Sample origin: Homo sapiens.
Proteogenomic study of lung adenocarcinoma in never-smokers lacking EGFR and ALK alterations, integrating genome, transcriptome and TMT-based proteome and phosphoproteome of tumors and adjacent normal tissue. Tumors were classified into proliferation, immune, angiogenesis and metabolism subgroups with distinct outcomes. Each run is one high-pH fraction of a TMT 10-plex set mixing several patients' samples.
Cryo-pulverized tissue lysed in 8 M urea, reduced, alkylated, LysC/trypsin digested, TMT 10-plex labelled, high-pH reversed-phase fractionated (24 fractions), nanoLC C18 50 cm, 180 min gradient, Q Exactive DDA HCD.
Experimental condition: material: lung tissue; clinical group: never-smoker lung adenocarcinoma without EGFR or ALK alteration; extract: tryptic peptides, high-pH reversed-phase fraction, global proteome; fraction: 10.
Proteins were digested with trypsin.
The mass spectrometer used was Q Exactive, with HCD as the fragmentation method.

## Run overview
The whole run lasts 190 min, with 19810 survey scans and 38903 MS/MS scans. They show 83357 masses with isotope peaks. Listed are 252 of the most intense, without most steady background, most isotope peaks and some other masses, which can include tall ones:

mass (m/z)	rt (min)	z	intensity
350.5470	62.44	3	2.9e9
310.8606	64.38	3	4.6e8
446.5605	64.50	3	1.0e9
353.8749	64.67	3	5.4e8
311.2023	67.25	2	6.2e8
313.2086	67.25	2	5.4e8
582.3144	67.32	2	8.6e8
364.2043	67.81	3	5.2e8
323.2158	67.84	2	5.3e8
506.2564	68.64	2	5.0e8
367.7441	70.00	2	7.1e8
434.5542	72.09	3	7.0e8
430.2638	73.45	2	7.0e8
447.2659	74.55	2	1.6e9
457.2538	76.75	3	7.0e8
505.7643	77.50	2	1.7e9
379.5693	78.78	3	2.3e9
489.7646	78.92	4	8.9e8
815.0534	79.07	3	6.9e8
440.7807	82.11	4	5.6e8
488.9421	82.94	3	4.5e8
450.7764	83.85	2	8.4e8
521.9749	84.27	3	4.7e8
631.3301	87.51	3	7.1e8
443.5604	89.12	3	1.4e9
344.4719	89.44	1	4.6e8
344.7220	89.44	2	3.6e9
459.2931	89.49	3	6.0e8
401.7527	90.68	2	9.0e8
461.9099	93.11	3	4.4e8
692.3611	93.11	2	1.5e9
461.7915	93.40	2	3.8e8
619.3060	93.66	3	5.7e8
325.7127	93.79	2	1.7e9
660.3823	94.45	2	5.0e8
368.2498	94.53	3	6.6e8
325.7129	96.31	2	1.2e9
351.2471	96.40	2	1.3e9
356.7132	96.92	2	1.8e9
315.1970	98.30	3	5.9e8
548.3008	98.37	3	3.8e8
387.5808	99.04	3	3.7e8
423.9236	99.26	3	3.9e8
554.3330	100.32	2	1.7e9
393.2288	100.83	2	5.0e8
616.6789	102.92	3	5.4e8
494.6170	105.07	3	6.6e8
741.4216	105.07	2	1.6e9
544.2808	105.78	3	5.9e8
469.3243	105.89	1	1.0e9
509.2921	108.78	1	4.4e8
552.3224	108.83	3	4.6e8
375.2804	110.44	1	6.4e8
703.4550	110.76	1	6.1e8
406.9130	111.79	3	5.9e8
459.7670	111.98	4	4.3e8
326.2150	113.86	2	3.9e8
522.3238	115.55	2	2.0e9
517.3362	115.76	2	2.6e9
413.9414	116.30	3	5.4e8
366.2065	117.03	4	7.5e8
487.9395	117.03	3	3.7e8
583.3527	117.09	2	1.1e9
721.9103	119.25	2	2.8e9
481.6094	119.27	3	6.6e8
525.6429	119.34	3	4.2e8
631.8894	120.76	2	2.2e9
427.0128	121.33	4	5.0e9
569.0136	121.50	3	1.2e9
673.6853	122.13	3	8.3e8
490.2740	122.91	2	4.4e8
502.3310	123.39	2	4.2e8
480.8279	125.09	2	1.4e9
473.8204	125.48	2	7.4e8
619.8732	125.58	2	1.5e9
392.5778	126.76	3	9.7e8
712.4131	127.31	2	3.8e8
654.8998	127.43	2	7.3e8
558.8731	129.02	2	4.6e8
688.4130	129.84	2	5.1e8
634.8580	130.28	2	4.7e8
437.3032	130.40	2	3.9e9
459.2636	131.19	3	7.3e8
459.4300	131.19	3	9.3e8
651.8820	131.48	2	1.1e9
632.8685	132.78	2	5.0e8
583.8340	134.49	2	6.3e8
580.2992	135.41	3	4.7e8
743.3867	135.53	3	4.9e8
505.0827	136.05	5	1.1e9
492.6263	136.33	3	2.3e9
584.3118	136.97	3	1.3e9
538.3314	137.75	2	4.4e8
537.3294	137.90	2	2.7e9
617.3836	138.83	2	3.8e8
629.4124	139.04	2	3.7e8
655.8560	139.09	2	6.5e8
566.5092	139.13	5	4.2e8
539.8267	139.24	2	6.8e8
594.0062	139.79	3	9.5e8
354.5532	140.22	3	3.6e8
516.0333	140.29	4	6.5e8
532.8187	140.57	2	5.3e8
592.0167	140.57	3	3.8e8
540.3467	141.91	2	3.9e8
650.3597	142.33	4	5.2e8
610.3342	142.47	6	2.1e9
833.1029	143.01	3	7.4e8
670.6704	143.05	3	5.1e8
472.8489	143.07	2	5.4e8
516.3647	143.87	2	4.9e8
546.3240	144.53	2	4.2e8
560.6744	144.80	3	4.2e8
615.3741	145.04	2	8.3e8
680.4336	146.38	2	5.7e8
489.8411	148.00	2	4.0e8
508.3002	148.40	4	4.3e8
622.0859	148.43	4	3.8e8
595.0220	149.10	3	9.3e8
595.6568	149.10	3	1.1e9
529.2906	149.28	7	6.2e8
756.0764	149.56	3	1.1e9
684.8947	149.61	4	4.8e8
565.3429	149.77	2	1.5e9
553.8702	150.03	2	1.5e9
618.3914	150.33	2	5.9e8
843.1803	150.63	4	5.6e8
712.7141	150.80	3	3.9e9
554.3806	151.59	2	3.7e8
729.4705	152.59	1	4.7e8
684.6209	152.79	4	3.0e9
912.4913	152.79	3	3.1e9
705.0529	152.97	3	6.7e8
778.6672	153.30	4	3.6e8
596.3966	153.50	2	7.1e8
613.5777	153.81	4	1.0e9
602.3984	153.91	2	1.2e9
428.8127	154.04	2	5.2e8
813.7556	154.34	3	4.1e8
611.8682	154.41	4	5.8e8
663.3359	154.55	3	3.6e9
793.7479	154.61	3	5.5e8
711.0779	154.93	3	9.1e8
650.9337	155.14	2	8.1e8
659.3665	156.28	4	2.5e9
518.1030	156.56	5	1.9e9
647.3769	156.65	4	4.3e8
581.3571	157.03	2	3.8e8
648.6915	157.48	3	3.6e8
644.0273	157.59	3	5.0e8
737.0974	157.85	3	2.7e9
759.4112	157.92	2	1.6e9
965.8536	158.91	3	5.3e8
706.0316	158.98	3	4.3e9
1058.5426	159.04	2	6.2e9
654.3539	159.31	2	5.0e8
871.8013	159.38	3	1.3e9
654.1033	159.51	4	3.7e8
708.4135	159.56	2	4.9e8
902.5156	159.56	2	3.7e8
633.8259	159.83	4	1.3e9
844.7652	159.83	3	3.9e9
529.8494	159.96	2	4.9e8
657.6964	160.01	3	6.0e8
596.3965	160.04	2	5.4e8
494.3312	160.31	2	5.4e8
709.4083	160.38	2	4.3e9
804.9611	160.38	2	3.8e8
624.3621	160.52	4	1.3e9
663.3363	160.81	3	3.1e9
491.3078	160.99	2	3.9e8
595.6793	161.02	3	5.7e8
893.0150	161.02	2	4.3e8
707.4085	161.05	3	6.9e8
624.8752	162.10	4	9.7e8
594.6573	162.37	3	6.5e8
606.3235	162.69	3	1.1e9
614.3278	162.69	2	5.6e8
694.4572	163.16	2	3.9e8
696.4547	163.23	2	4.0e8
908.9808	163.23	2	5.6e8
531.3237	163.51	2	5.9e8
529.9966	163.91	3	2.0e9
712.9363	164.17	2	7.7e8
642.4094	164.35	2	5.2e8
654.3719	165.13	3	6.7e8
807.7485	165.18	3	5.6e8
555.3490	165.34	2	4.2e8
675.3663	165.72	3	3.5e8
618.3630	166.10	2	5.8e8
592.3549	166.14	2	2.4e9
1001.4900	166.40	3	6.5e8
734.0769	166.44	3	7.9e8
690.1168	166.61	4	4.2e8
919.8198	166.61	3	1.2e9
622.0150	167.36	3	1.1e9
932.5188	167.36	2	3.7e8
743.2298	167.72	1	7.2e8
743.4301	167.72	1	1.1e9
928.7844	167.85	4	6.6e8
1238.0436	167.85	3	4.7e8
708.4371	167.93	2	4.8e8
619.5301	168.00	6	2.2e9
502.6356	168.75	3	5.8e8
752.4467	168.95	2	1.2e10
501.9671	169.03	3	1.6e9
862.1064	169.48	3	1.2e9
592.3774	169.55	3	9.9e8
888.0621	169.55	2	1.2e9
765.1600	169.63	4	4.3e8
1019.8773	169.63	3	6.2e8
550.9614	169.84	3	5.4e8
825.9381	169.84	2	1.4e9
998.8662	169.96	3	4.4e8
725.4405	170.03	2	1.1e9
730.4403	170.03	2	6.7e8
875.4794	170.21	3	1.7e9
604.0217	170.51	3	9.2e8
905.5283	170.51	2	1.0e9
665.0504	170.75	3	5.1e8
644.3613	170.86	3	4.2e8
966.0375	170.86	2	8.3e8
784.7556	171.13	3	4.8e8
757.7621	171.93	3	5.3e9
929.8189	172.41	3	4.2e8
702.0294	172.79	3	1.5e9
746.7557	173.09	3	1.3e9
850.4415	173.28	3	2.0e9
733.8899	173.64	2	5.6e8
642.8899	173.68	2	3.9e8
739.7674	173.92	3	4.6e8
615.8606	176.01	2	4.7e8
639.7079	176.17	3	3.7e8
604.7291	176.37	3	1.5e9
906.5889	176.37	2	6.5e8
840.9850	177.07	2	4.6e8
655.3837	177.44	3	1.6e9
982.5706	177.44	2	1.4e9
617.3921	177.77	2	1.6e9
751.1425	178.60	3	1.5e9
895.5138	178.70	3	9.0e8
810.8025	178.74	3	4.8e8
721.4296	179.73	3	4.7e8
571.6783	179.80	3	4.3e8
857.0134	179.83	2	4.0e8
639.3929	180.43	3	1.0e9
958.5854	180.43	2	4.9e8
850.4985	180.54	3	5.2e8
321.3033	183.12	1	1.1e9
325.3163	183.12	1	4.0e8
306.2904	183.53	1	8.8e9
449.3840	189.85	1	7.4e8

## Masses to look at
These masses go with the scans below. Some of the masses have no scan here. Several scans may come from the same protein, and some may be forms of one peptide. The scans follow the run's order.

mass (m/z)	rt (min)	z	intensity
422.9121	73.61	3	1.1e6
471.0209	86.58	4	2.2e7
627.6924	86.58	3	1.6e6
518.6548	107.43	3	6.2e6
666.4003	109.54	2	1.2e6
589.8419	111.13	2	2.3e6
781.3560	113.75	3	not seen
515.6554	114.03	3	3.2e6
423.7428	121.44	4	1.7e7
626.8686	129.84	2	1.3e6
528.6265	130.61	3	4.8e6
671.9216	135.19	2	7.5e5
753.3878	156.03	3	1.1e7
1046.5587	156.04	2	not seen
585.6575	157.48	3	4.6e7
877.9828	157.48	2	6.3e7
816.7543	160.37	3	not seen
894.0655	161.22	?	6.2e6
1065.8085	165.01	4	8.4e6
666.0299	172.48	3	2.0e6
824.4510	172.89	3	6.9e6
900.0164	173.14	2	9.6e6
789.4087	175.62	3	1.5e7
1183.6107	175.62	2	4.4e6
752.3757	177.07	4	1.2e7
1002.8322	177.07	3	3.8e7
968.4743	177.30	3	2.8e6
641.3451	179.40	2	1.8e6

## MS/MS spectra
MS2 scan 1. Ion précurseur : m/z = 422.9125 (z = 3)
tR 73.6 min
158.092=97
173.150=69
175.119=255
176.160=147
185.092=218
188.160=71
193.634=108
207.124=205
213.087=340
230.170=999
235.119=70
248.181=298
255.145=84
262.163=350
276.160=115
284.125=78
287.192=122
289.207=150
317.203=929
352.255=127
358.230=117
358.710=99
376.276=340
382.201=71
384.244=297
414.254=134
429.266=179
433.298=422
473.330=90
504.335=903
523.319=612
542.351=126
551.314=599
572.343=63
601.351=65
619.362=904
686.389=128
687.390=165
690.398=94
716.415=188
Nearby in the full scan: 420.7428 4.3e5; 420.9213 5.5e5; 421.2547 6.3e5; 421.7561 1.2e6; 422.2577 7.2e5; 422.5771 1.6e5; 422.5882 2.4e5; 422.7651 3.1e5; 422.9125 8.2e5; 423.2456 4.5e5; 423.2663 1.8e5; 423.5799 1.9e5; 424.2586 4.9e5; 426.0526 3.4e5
What it could be: {"(tmt)-SPHPDAGK(tmt)": "99%"}
Explained peaks: 185.09 internal PD-CO, 207.12 internal PH-CO, 213.09 internal PD, 230.17 cleaved tag, 235.12 internal PH, 276.16 b3++, 284.13 internal PDA, 289.21 a1, 317.20 b1, 358.71 y5++, 376.28 y1, 382.20 b5++, 414.25 b2, 433.30 y2, 504.34 y3, 523.32 a3, 551.31 b3, 601.35 y4-H2O, 619.36 y4, 716.42 y5

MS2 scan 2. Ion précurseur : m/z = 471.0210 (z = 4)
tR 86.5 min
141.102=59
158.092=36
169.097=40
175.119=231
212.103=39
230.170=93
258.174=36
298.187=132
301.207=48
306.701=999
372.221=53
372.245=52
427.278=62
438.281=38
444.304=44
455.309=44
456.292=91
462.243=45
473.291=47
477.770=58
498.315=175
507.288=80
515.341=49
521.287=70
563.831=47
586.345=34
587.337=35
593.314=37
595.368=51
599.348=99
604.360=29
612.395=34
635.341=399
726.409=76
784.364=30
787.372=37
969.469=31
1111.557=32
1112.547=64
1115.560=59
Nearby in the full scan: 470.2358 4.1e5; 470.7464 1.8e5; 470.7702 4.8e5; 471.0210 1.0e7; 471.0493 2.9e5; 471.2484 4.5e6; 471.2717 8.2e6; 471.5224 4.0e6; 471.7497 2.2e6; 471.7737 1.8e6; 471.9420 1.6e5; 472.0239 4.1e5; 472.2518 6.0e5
What it could be: {"(tmt)-AATNRPNSIDPALRR": "99%"}
Explained peaks: 141.10 internal PA-CO, 158.09 y1-NH3, 169.10 internal PA, 175.12 y1, 212.10 internal PN, 230.17 cleaved tag, 258.17 y4++, 298.19 y5-NH3++, 301.21 b1, 306.70 y5++, 372.22 b5++, 372.25 b2, 427.28 y3-NH3, 438.28 internal PALR, 444.30 y3, 473.29 b3, 477.77 b7++, 498.32 y4-NH3, 515.34 y4, 521.29 b8++, 587.34 b4, 595.37 y5-NH3, 612.40 y5, 635.34 b10++, 726.41 b5-NH3

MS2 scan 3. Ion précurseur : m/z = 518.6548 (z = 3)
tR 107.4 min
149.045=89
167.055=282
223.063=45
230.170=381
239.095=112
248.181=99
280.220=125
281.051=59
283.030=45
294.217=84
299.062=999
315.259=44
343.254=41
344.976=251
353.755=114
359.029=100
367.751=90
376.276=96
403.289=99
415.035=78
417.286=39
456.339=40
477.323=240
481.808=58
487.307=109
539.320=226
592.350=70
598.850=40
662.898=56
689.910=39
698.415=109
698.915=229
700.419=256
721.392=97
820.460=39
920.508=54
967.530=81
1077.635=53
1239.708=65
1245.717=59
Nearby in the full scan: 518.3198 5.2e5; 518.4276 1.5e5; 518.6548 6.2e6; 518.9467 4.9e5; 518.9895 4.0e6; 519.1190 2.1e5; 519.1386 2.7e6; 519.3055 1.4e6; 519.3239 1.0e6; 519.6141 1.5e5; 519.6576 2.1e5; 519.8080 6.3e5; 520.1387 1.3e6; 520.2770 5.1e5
What it could be: {"(tmt)-K(tmt)FVEDTK(tmt)": "99%"}
Explained peaks: 230.17 cleaved tag, 294.22 b1++, 367.75 b2++, 376.28 y1, 417.29 b3++, 477.32 y2, 481.81 b4++, 539.32 b5++, 592.35 y3, 721.39 y4, 820.46 y5, 967.53 y6, 1077.64 b5

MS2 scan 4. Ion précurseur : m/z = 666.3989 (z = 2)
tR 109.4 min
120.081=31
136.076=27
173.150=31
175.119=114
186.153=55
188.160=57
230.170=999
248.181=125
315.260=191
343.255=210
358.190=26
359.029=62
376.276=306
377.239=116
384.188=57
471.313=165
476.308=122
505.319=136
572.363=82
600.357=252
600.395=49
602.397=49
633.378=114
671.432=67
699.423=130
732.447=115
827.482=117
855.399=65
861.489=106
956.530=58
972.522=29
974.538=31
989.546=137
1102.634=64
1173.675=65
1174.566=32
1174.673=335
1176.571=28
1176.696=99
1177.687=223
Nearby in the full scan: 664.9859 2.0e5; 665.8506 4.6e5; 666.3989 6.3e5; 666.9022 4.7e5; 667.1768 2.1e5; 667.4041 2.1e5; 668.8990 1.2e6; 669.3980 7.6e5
What it could be: {"(tmt)-IQEVQEK(tmt)": "99%"}
Explained peaks: 230.17 cleaved tag, 315.26 a1, 343.26 b1, 376.28 y1, 471.31 b2, 505.32 y2, 572.36 a3, 600.36 b3, 633.38 y3, 671.43 a4, 699.42 b4, 732.45 y4, 827.48 b5, 861.49 y5, 956.53 b6, 972.52 y6-NH3, 989.55 y6

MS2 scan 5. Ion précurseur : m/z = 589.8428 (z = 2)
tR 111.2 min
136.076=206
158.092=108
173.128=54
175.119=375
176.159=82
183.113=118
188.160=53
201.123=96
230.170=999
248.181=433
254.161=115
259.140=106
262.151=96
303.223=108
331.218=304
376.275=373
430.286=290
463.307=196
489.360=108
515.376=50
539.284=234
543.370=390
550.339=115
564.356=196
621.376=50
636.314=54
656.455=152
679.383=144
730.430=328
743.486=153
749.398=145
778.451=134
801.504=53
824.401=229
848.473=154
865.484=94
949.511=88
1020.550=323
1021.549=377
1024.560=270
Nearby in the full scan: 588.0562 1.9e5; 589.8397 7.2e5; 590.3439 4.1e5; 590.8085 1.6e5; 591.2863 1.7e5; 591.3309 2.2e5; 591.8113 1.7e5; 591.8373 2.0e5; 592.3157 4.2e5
What it could be: {"(tmt)-TLVLSM(ox)NR": "65%", "(tmt)-TVLLSM(ox)NR": "10%", "another sequence or form": "25%"}
The order of two neighbouring residues is in doubt.
Explained peaks (best match): 158.09 y1-NH3, 175.12 y1, 230.17 cleaved tag, 303.22 a1, 331.22 b1, 515.38 a3, 543.37 b3, 636.31 y5, 656.46 b4, 743.49 b5, 848.47 y7

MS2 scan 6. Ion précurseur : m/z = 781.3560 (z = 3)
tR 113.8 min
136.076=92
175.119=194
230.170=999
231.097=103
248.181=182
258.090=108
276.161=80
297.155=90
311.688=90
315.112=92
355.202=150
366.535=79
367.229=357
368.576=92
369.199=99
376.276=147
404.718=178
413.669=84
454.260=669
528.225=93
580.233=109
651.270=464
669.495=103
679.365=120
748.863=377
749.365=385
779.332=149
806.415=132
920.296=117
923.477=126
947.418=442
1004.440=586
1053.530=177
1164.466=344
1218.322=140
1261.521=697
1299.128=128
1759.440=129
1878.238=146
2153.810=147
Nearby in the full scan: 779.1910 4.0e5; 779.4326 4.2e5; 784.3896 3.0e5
What it could be: {"(tmt)-HSPWADGTPC(cam)GPAQAC(cam)MGGR": "99%"}
Explained peaks: 175.12 y1, 230.17 cleaved tag, 258.09 internal PC(cam), 276.16 b3++, 297.16 internal PAQ, 315.11 internal PC(cam)G, 367.23 b1, 369.20 b4++, 404.72 b5++, 454.26 b2, 528.23 internal PAQAC(cam), 580.23 y5, 651.27 y6, 779.33 y7, 947.42 y9, 1004.44 y10, 1164.47 y11, 1261.52 y12

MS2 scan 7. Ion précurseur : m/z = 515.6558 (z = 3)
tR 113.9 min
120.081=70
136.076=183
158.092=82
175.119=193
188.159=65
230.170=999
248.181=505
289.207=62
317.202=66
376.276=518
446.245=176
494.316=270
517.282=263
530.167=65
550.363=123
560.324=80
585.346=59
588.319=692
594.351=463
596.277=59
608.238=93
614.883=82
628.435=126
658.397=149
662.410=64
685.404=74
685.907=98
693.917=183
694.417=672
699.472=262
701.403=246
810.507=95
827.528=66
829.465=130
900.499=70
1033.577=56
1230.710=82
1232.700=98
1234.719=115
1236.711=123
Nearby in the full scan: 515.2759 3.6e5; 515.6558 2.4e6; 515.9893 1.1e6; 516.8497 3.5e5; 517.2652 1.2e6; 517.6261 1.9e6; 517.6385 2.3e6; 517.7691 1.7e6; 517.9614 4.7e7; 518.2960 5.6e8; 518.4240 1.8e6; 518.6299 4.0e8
What it could be: {"(tmt)-SEAALQAIRK(tmt)": "99%"}
Explained peaks: 230.17 cleaved tag, 289.21 a1, 317.20 b1, 376.28 y1, 446.25 b2, 517.28 b3, 550.36 y8++, 560.32 a4, 585.35 b9++, 588.32 b4, 614.88 y9++, 628.44 y3-NH3, 699.47 y4-NH3, 701.40 b5, 827.53 y5-NH3, 829.47 b6, 900.50 b7

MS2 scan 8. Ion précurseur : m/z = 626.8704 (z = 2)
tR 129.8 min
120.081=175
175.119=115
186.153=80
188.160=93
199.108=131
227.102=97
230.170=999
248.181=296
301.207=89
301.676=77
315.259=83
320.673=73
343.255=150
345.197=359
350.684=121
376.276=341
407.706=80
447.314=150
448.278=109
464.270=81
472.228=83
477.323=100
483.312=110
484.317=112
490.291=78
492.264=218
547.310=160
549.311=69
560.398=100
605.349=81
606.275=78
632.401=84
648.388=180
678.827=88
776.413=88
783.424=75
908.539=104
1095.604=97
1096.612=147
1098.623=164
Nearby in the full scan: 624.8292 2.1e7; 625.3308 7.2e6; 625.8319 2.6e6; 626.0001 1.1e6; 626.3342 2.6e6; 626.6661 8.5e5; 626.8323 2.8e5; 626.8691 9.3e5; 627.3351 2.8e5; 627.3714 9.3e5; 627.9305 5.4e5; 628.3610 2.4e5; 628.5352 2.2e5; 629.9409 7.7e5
What it could be: {"(tmt)-DFLGNTK(tmt)": "90%", "(tmt)-DFLSGQK(tmt)": "5%"}
The evidence is split between these peptides.
Explained peaks (best match): 120.08 imm F, 230.17 cleaved tag, 345.20 b1, 376.28 y1, 464.27 a2, 477.32 y2, 492.26 b2, 605.35 b3, 648.39 y4, 776.41 b5, 908.54 y6

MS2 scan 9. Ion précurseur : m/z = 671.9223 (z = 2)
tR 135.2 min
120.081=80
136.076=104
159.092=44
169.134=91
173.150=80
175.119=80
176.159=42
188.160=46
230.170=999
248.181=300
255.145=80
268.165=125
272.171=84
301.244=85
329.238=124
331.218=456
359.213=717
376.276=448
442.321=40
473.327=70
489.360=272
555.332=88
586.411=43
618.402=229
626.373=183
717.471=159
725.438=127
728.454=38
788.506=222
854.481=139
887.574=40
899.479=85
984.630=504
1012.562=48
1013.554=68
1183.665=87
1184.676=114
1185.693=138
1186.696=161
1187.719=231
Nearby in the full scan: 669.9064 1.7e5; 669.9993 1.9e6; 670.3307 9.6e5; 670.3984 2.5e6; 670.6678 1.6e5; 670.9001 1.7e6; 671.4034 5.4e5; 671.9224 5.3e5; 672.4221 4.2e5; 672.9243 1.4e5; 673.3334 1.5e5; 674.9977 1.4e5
What it could be: {"(tmt)-EPVAVELK(tmt)": "99%"}
Explained peaks: 230.17 cleaved tag, 268.17 internal PVA, 331.22 a1, 359.21 b1, 376.28 y1, 489.36 y2, 555.33 b3, 618.40 y3, 626.37 b4, 717.47 y4, 725.44 b5, 788.51 y5, 854.48 b6, 887.57 y6, 984.63 y7

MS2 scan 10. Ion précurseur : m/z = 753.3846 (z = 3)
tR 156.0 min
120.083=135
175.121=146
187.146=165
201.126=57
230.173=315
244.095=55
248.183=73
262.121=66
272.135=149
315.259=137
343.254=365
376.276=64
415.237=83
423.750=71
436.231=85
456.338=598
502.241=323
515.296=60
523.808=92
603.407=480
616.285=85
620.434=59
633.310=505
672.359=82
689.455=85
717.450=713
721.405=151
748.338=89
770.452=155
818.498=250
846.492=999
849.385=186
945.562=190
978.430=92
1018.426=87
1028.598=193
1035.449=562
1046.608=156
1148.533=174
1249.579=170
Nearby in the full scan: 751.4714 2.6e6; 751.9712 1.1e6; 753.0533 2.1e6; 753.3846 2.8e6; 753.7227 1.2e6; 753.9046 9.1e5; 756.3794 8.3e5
What it could be: {"(tmt)-ILFNEVTIGETDNM(ox)FNR": "99%"}
Explained peaks: 120.08 imm F, 175.12 y1, 230.17 cleaved tag, 244.10 internal NE, 262.12 internal FN, 272.14 y2-NH3, 315.26 a1, 343.25 b1, 436.23 y3, 456.34 b2, 603.41 b3, 633.31 y5-CH4SO, 689.46 a4, 717.45 b4, 748.34 y6-CH4SO, 818.50 a5, 846.49 b5, 849.39 y7-CH4SO, 945.56 b6, 978.43 y8-CH4SO, 1028.60 b7-H2O, 1035.45 y9-CH4SO, 1046.61 b7, 1148.53 y10-CH4SO, 1249.58 y11-CH4SO

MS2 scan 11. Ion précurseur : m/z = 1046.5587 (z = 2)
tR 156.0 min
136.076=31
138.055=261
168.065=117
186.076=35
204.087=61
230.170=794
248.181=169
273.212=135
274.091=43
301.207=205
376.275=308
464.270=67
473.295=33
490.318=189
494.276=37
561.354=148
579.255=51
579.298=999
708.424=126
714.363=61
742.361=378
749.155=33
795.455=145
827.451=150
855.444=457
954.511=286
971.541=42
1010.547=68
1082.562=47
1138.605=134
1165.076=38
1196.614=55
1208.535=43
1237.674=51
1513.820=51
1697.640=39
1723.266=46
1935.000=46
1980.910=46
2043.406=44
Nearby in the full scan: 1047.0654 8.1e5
What it could be: {"(tmt)-AYDYLVQNTSFANK(tmt)": "99%"}
Explained peaks: 136.08 imm Y, 230.17 cleaved tag, 273.21 a1, 301.21 b1, 376.28 y1, 464.27 b2, 473.30 y2-NH3, 490.32 y2, 561.35 y3, 579.30 b3, 708.42 y4, 714.36 a4, 742.36 b4, 795.46 y5, 827.45 a5, 855.44 b5, 954.51 b6, 1010.55 y7, 1082.56 b7, 1138.61 y8, 1196.61 b8, 1237.67 y9, 1513.82 y11

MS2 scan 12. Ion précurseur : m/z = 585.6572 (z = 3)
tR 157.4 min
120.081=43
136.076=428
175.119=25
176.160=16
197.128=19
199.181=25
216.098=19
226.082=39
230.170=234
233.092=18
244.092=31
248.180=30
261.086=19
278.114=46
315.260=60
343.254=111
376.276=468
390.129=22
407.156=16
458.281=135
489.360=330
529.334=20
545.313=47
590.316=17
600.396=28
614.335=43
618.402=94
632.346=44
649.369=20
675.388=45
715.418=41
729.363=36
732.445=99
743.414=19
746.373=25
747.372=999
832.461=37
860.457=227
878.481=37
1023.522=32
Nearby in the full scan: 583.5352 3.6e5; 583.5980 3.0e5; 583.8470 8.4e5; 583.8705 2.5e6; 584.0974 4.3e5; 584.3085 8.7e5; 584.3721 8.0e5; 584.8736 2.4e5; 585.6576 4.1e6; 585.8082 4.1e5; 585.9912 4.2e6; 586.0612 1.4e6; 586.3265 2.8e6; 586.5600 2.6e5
What it could be: {"(tmt)-LDSSDIYNELK(tmt)": "99%"}
Explained peaks: 136.08 imm Y, 216.10 internal NE-CO, 226.08 internal NE-H2O, 230.17 cleaved tag, 244.09 internal NE, 278.11 internal YN, 315.26 a1, 343.25 b1, 376.28 y1, 407.16 internal YNE, 458.28 b2, 489.36 y2, 545.31 b3, 600.40 y3-H2O, 614.34 b4-H2O, 618.40 y3, 632.35 b4, 715.42 y4-NH3, 729.36 b5-H2O, 732.45 y4, 747.37 b5, 832.46 a6, 860.46 b6, 878.48 y5-NH3, 1023.52 b7

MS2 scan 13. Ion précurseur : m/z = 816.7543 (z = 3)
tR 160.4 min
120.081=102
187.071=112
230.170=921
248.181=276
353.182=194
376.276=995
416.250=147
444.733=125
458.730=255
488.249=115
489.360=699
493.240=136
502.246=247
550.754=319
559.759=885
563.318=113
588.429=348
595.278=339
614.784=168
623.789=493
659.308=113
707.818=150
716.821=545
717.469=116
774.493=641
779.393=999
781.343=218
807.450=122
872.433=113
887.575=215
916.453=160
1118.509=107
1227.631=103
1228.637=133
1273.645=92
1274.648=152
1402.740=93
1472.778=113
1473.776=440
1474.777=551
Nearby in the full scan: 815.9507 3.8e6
What it could be: {"(tmt)-WFTDHSDAGADELGEVIK(tmt)": "99%"}
Explained peaks: 120.08 imm F, 187.07 internal DA, 230.17 cleaved tag, 376.28 y1, 416.25 b1, 458.73 b5++, 489.36 y2, 493.24 b6-H2O++, 502.25 b6++, 550.75 b7-H2O++, 559.76 b7++, 563.32 b2, 588.43 y3, 595.28 b8++, 614.78 b9-H2O++, 623.79 b9++, 659.31 b10++, 707.82 b11-H2O++, 716.82 b11++, 717.47 y4, 774.49 y5, 779.39 b4, 781.34 b12++, 887.58 y6, 916.45 b5, 1118.51 b7

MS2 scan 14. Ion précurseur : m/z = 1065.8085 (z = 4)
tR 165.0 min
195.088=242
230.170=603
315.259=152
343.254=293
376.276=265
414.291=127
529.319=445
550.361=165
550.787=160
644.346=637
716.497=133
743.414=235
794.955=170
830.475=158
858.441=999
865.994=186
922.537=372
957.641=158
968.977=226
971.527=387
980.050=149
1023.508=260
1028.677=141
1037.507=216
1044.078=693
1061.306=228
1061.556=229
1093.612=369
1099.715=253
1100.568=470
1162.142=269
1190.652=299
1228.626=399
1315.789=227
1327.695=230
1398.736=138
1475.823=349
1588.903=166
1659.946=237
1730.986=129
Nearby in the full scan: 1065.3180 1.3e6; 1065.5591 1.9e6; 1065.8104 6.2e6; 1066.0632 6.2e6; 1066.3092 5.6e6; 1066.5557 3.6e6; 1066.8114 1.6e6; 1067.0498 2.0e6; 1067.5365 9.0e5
What it could be: {"(tmt)-LADDVDLEQVANETHGHVGADLAALC(cam)SEAALQAIRK(tmt) as its M+1 isotope": "99%"}
Explained peaks: 195.09 internal HG, 230.17 cleaved tag, 315.26 a1, 343.25 b1, 376.28 y1, 414.29 b2, 529.32 b3, 550.36 y8++, 644.35 b4, 716.50 y4, 743.41 b5, 794.96 y12++, 830.48 y13++, 858.44 b6, 865.99 y14++, 922.54 y15++, 957.64 y6, 968.98 b16++, 971.53 b7, 980.05 y16++, 1028.68 y7, 1037.51 b17++, 1044.08 y18++, 1061.31 prec-NH3++++, 1061.56 prec-NH3++++ isotope, 1093.61 y19++, 1099.72 y8, 1100.57 b8, 1162.14 y20++, 1190.65 y21++, 1228.63 b9, 1315.79 y10, 1327.70 b10, 1398.74 b11, 1475.82 y11, 1588.90 y12, 1659.95 y13, 1730.99 y14

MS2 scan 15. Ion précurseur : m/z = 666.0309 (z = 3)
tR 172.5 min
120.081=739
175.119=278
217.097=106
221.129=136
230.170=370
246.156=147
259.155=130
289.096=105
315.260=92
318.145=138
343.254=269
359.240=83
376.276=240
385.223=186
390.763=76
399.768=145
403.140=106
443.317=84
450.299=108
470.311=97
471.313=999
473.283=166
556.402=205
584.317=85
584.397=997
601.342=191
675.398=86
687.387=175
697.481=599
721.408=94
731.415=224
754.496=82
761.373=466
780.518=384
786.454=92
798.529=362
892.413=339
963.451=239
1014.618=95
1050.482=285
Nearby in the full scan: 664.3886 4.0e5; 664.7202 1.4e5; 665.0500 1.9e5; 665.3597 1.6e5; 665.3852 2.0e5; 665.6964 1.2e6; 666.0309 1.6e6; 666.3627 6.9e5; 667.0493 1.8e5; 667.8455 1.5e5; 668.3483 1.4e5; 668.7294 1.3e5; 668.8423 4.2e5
What it could be: {"(tmt)-LQLLTFSAMC(cam)QNLAR as its M+1 isotope": "99%"}
Explained peaks: 120.08 imm F, 175.12 y1, 230.17 cleaved tag, 246.16 y2, 289.10 internal C(cam)Q, 315.26 a1, 343.25 b1, 359.24 y3, 403.14 internal C(cam)QN, 443.32 a2, 471.31 b2, 473.28 y4, 556.40 a3, 584.32 y5-NH3, 584.40 b3, 601.34 y5, 697.48 b4, 761.37 y6, 780.52 b5-H2O, 798.53 b5, 892.41 y7, 963.45 y8, 1014.62 b7-H2O, 1050.48 y9

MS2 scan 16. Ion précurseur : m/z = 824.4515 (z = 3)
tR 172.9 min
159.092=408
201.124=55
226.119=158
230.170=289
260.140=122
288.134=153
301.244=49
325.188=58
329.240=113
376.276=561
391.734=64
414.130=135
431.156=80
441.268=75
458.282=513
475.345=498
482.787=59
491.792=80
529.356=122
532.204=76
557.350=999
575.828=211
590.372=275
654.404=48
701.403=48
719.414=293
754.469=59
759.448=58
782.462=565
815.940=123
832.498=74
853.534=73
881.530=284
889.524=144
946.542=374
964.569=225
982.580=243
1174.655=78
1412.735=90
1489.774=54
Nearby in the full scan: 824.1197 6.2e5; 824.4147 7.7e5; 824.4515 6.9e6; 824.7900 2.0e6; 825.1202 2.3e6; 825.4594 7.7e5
What it could be: {"(tmt)-VEVPQVTWEDIGGLEDVK(tmt)": "99%"}
Explained peaks: 159.09 imm W, 201.12 internal VT, 226.12 internal PQ, 230.17 cleaved tag, 260.14 internal TW-CO, 288.13 internal TW, 301.24 a1, 325.19 internal VPQ, 329.24 b1, 376.28 y1, 431.16 internal WED, 458.28 b2, 475.35 y2, 529.36 a3, 532.20 internal TWED, 557.35 b3, 590.37 y3, 654.40 b4, 701.40 y4-H2O, 719.41 y4, 754.47 a5, 782.46 b5, 832.50 y5, 853.53 a6, 881.53 b6, 889.52 y6, 946.54 y7, 964.57 b7-H2O, 982.58 b7, 1174.66 y9, 1412.74 b10, 1489.77 y11

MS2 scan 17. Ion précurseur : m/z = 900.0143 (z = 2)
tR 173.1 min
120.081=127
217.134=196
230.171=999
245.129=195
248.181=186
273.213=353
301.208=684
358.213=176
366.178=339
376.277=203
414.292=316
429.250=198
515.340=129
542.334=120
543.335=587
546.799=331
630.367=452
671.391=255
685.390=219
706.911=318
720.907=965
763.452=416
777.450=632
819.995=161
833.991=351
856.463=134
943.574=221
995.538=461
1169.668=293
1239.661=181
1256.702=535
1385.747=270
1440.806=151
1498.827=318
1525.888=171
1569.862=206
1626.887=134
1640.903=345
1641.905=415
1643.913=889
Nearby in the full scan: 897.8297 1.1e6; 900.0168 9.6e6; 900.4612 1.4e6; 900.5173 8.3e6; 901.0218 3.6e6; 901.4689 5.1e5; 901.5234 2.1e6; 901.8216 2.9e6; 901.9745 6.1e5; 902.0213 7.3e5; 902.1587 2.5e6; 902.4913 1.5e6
What it could be: {"(tmt)-ALESPERPFLAILGG": "99%"}
Explained peaks: 120.08 imm F, 217.13 internal PF-CO, 230.17 cleaved tag, 245.13 internal PF, 273.21 a1, 301.21 b1, 358.21 internal PFL, 414.29 b2, 429.25 internal PFLA, 515.34 a3, 542.33 internal PFLAI, 543.34 b3, 546.80 b8-NH3++, 630.37 b4, 685.39 b10++, 720.91 b11++, 777.45 b12++, 833.99 b13++, 856.46 b6, 943.57 y9, 995.54 b7-NH3, 1169.67 y11, 1239.66 b9-NH3, 1385.75 y13, 1440.81 b11, 1498.83 y14

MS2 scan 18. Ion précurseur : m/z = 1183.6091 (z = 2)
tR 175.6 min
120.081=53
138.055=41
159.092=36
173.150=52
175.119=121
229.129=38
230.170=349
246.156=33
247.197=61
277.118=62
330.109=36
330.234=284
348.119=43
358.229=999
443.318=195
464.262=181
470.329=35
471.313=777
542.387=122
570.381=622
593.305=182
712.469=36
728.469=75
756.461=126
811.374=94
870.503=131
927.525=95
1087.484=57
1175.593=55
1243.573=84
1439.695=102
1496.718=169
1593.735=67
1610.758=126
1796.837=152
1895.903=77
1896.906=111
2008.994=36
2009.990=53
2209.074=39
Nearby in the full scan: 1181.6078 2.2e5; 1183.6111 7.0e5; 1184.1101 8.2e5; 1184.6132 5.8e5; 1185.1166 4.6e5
What it could be: {"(tmt)-QIVWNGPVGVFEW(diox)EAFAR": "90%"}
Explained peaks: 120.08 imm F, 159.09 imm W, 175.12 y1, 229.13 y2-NH3, 230.17 cleaved tag, 246.16 y2, 277.12 internal FE, 330.11 internal EW(diox)-H2O, 330.23 a1, 348.12 internal EW(diox), 358.23 b1, 443.32 a2, 464.26 y4, 471.31 b2, 542.39 a3, 570.38 b3, 593.31 y5, 728.47 a4, 756.46 b4, 811.37 y6, 870.50 b5, 927.53 b6, 1087.48 y8, 1243.57 y10, 1439.70 y12, 1496.72 y13, 1593.74 y14-NH3, 1610.76 y14, 1796.84 y15, 1895.90 y16, 1896.91 y16 isotope, 2008.99 y17, 2009.99 y17 isotope

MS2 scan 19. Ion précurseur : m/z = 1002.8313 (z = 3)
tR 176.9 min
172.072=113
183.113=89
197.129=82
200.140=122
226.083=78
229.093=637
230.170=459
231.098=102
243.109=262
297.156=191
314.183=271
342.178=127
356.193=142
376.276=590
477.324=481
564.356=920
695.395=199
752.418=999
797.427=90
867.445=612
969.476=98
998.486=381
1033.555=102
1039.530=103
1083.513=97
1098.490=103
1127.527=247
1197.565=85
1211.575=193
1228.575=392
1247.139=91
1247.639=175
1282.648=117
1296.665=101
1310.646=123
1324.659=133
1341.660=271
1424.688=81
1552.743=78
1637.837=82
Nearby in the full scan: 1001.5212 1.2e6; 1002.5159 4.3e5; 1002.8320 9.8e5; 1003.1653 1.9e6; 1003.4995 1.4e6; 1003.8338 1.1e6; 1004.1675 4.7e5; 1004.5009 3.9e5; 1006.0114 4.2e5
What it could be: {"GGNIGDGGGAADRVINQILTEMDGMSTK(tmt)": "99%"}
Explained peaks: 172.07 internal GN, 229.09 b3, 230.17 cleaved tag, 231.10 internal TE, 243.11 internal NQ, 314.18 a4, 342.18 b4, 356.19 internal INQ, 376.28 y1, 477.32 y2, 564.36 y3, 695.40 y4, 752.42 y5, 867.45 y6, 998.49 y7, 1098.49 b13, 1127.53 y8, 1197.57 b14, 1228.58 y9, 1247.14 y22++, 1247.64 y22++ isotope, 1282.65 a15, 1310.65 b15, 1341.66 y10, 1424.69 b16, 1552.74 b17

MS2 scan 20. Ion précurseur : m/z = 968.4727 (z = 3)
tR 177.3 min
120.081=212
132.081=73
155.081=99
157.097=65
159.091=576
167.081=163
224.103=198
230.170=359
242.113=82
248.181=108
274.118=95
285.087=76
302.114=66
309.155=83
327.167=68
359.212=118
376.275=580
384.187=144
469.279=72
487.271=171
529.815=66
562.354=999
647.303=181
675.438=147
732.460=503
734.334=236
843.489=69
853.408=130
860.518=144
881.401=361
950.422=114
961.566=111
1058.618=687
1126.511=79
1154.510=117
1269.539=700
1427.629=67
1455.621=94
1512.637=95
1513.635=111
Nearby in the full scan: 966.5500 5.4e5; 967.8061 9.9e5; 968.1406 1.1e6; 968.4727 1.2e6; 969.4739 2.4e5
What it could be: {"(tmt)-EQC(cam)SFSWDWGPSFPTQGIWK(tmt) as its M+2 isotope": "99%"}
Explained peaks: 120.08 imm F, 155.08 internal GP, 159.09 imm W, 224.10 internal GPS-H2O, 230.17 cleaved tag, 242.11 internal GPS, 274.12 internal SW, 302.11 internal WD, 309.16 internal PTQ-H2O, 327.17 internal PTQ, 359.21 b1, 376.28 y1, 384.19 internal PTQG, 487.27 b2, 529.82 y7++, 562.35 y2, 647.30 b3, 675.44 y3, 732.46 y4, 734.33 b4, 843.49 y5-NH3, 853.41 a5, 860.52 y5, 881.40 b5, 950.42 b6-H2O, 961.57 y6, 1058.62 y7, 1126.51 a7, 1154.51 b7, 1269.54 b8, 1427.63 a9, 1455.62 b9, 1512.64 b10, 1513.64 b10 isotope

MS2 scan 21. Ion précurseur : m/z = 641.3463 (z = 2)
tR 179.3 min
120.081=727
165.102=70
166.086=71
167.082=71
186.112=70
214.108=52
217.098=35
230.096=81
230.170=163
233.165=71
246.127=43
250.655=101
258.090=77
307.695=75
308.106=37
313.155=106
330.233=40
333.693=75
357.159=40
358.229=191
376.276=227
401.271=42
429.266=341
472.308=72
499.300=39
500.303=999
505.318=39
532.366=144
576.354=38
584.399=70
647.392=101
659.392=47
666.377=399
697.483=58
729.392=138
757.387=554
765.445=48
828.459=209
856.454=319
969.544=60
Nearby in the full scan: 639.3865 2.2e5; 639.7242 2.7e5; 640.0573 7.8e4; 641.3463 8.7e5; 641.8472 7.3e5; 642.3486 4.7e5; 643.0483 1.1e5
What it could be: {"(tmt)-QAAPC(cam)VLFF": "99%"}
Explained peaks: 120.08 imm F, 166.09 y1, 230.10 internal PC(cam)-CO, 230.17 cleaved tag, 258.09 internal PC(cam), 313.16 y2, 330.23 a1, 357.16 internal PC(cam)V, 358.23 b1, 401.27 a2, 429.27 b2, 472.31 a3, 500.30 b3, 729.39 a5, 757.39 b5, 828.46 a6, 856.45 b6, 969.54 b7

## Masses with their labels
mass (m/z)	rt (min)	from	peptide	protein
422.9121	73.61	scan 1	(tmt)-SPHPDAGK(tmt)	RAP1GAP
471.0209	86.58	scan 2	(tmt)-AATNRPNSIDPALRR	VCP
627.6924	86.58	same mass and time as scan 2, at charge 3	(tmt)-AATNRPNSIDPALRR	VCP
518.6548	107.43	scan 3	(tmt)-K(tmt)FVEDTK(tmt)	CBR1 (or a close relative)
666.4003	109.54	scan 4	(tmt)-IQEVQEK(tmt)	RAP1GAP (or a close relative)
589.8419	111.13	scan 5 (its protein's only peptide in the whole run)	(tmt)-TLVLSM(ox)NR (uncertain)	SERTAD4, if the peptide is right (rests on one peptide)
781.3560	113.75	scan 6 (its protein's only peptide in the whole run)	(tmt)-HSPWADGTPC(cam)GPAQAC(cam)MGGR	ADAMTS4 (rests on one peptide)
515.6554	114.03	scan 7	(tmt)-SEAALQAIRK(tmt)	VCP
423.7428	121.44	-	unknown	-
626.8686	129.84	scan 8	(tmt)-DFLGNTK(tmt)	SLC30A9
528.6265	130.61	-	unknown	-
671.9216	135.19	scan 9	(tmt)-EPVAVELK(tmt)	PGK1
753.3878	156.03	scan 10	(tmt)-ILFNEVTIGETDNM(ox)FNR	MANBA
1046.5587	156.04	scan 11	(tmt)-AYDYLVQNTSFANK(tmt)	TPP2
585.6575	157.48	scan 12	(tmt)-LDSSDIYNELK(tmt)	TPP2
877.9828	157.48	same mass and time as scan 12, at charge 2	(tmt)-LDSSDIYNELK(tmt)	TPP2
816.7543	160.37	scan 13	(tmt)-WFTDHSDAGADELGEVIK(tmt)	SET
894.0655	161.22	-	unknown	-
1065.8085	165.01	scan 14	(tmt)-LADDVDLEQVANETHGHVGADLAALC(cam)SEAALQAIRK(tmt) as its M+1 isotope	VCP
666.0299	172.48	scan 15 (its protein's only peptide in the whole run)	(tmt)-LQLLTFSAMC(cam)QNLAR as its M+1 isotope	PIK3C2A (rests on one peptide)
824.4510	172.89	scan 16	(tmt)-VEVPQVTWEDIGGLEDVK(tmt)	VCP
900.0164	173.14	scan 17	(tmt)-ALESPERPFLAILGG	PGK1
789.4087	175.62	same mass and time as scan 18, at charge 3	(tmt)-QIVWNGPVGVFEW(diox)EAFAR	PGK1
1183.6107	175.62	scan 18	(tmt)-QIVWNGPVGVFEW(diox)EAFAR	PGK1
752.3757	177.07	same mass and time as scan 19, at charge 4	GGNIGDGGGAADRVINQILTEMDGMSTK(tmt)	VCP
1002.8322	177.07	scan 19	GGNIGDGGGAADRVINQILTEMDGMSTK(tmt)	VCP
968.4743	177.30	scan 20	(tmt)-EQC(cam)SFSWDWGPSFPTQGIWK(tmt) as its M+2 isotope	MANBA
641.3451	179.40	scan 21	(tmt)-QAAPC(cam)VLFF	VCP

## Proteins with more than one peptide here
- Scans 1 and 4: 2 peptides of Rap1 GTPase-activating protein 1 (RAP1GAP, P47736). These scans cover residues 506-512 and 631-638 of its 663 residues. 1 of the peptides could also come from a close relative.
- Scans 2, 7, 14, 16, 19 and 21: 6 peptides of Transitional endoplasmic reticulum ATPase (VCP, P55072). These scans cover residues 345-359, 390-425, 469-486, 568-576 and 587-614 of its 806 residues.
- Scans 9, 17 and 18: 3 peptides of Phosphoglycerate kinase 1 (PGK1, P00558). These scans cover residues 79-86, 200-214 and 333-350 of its 417 residues.
- Scans 10 and 20: 2 peptides of Beta-mannosidase (MANBA, O00462). These scans cover residues 109-125 and 184-203 of its 879 residues.
- Scans 11 and 12: 2 peptides of Tripeptidyl-peptidase 2 (TPP2, P29144). These scans cover residues 507-520 and 1036-1046 of its 1249 residues.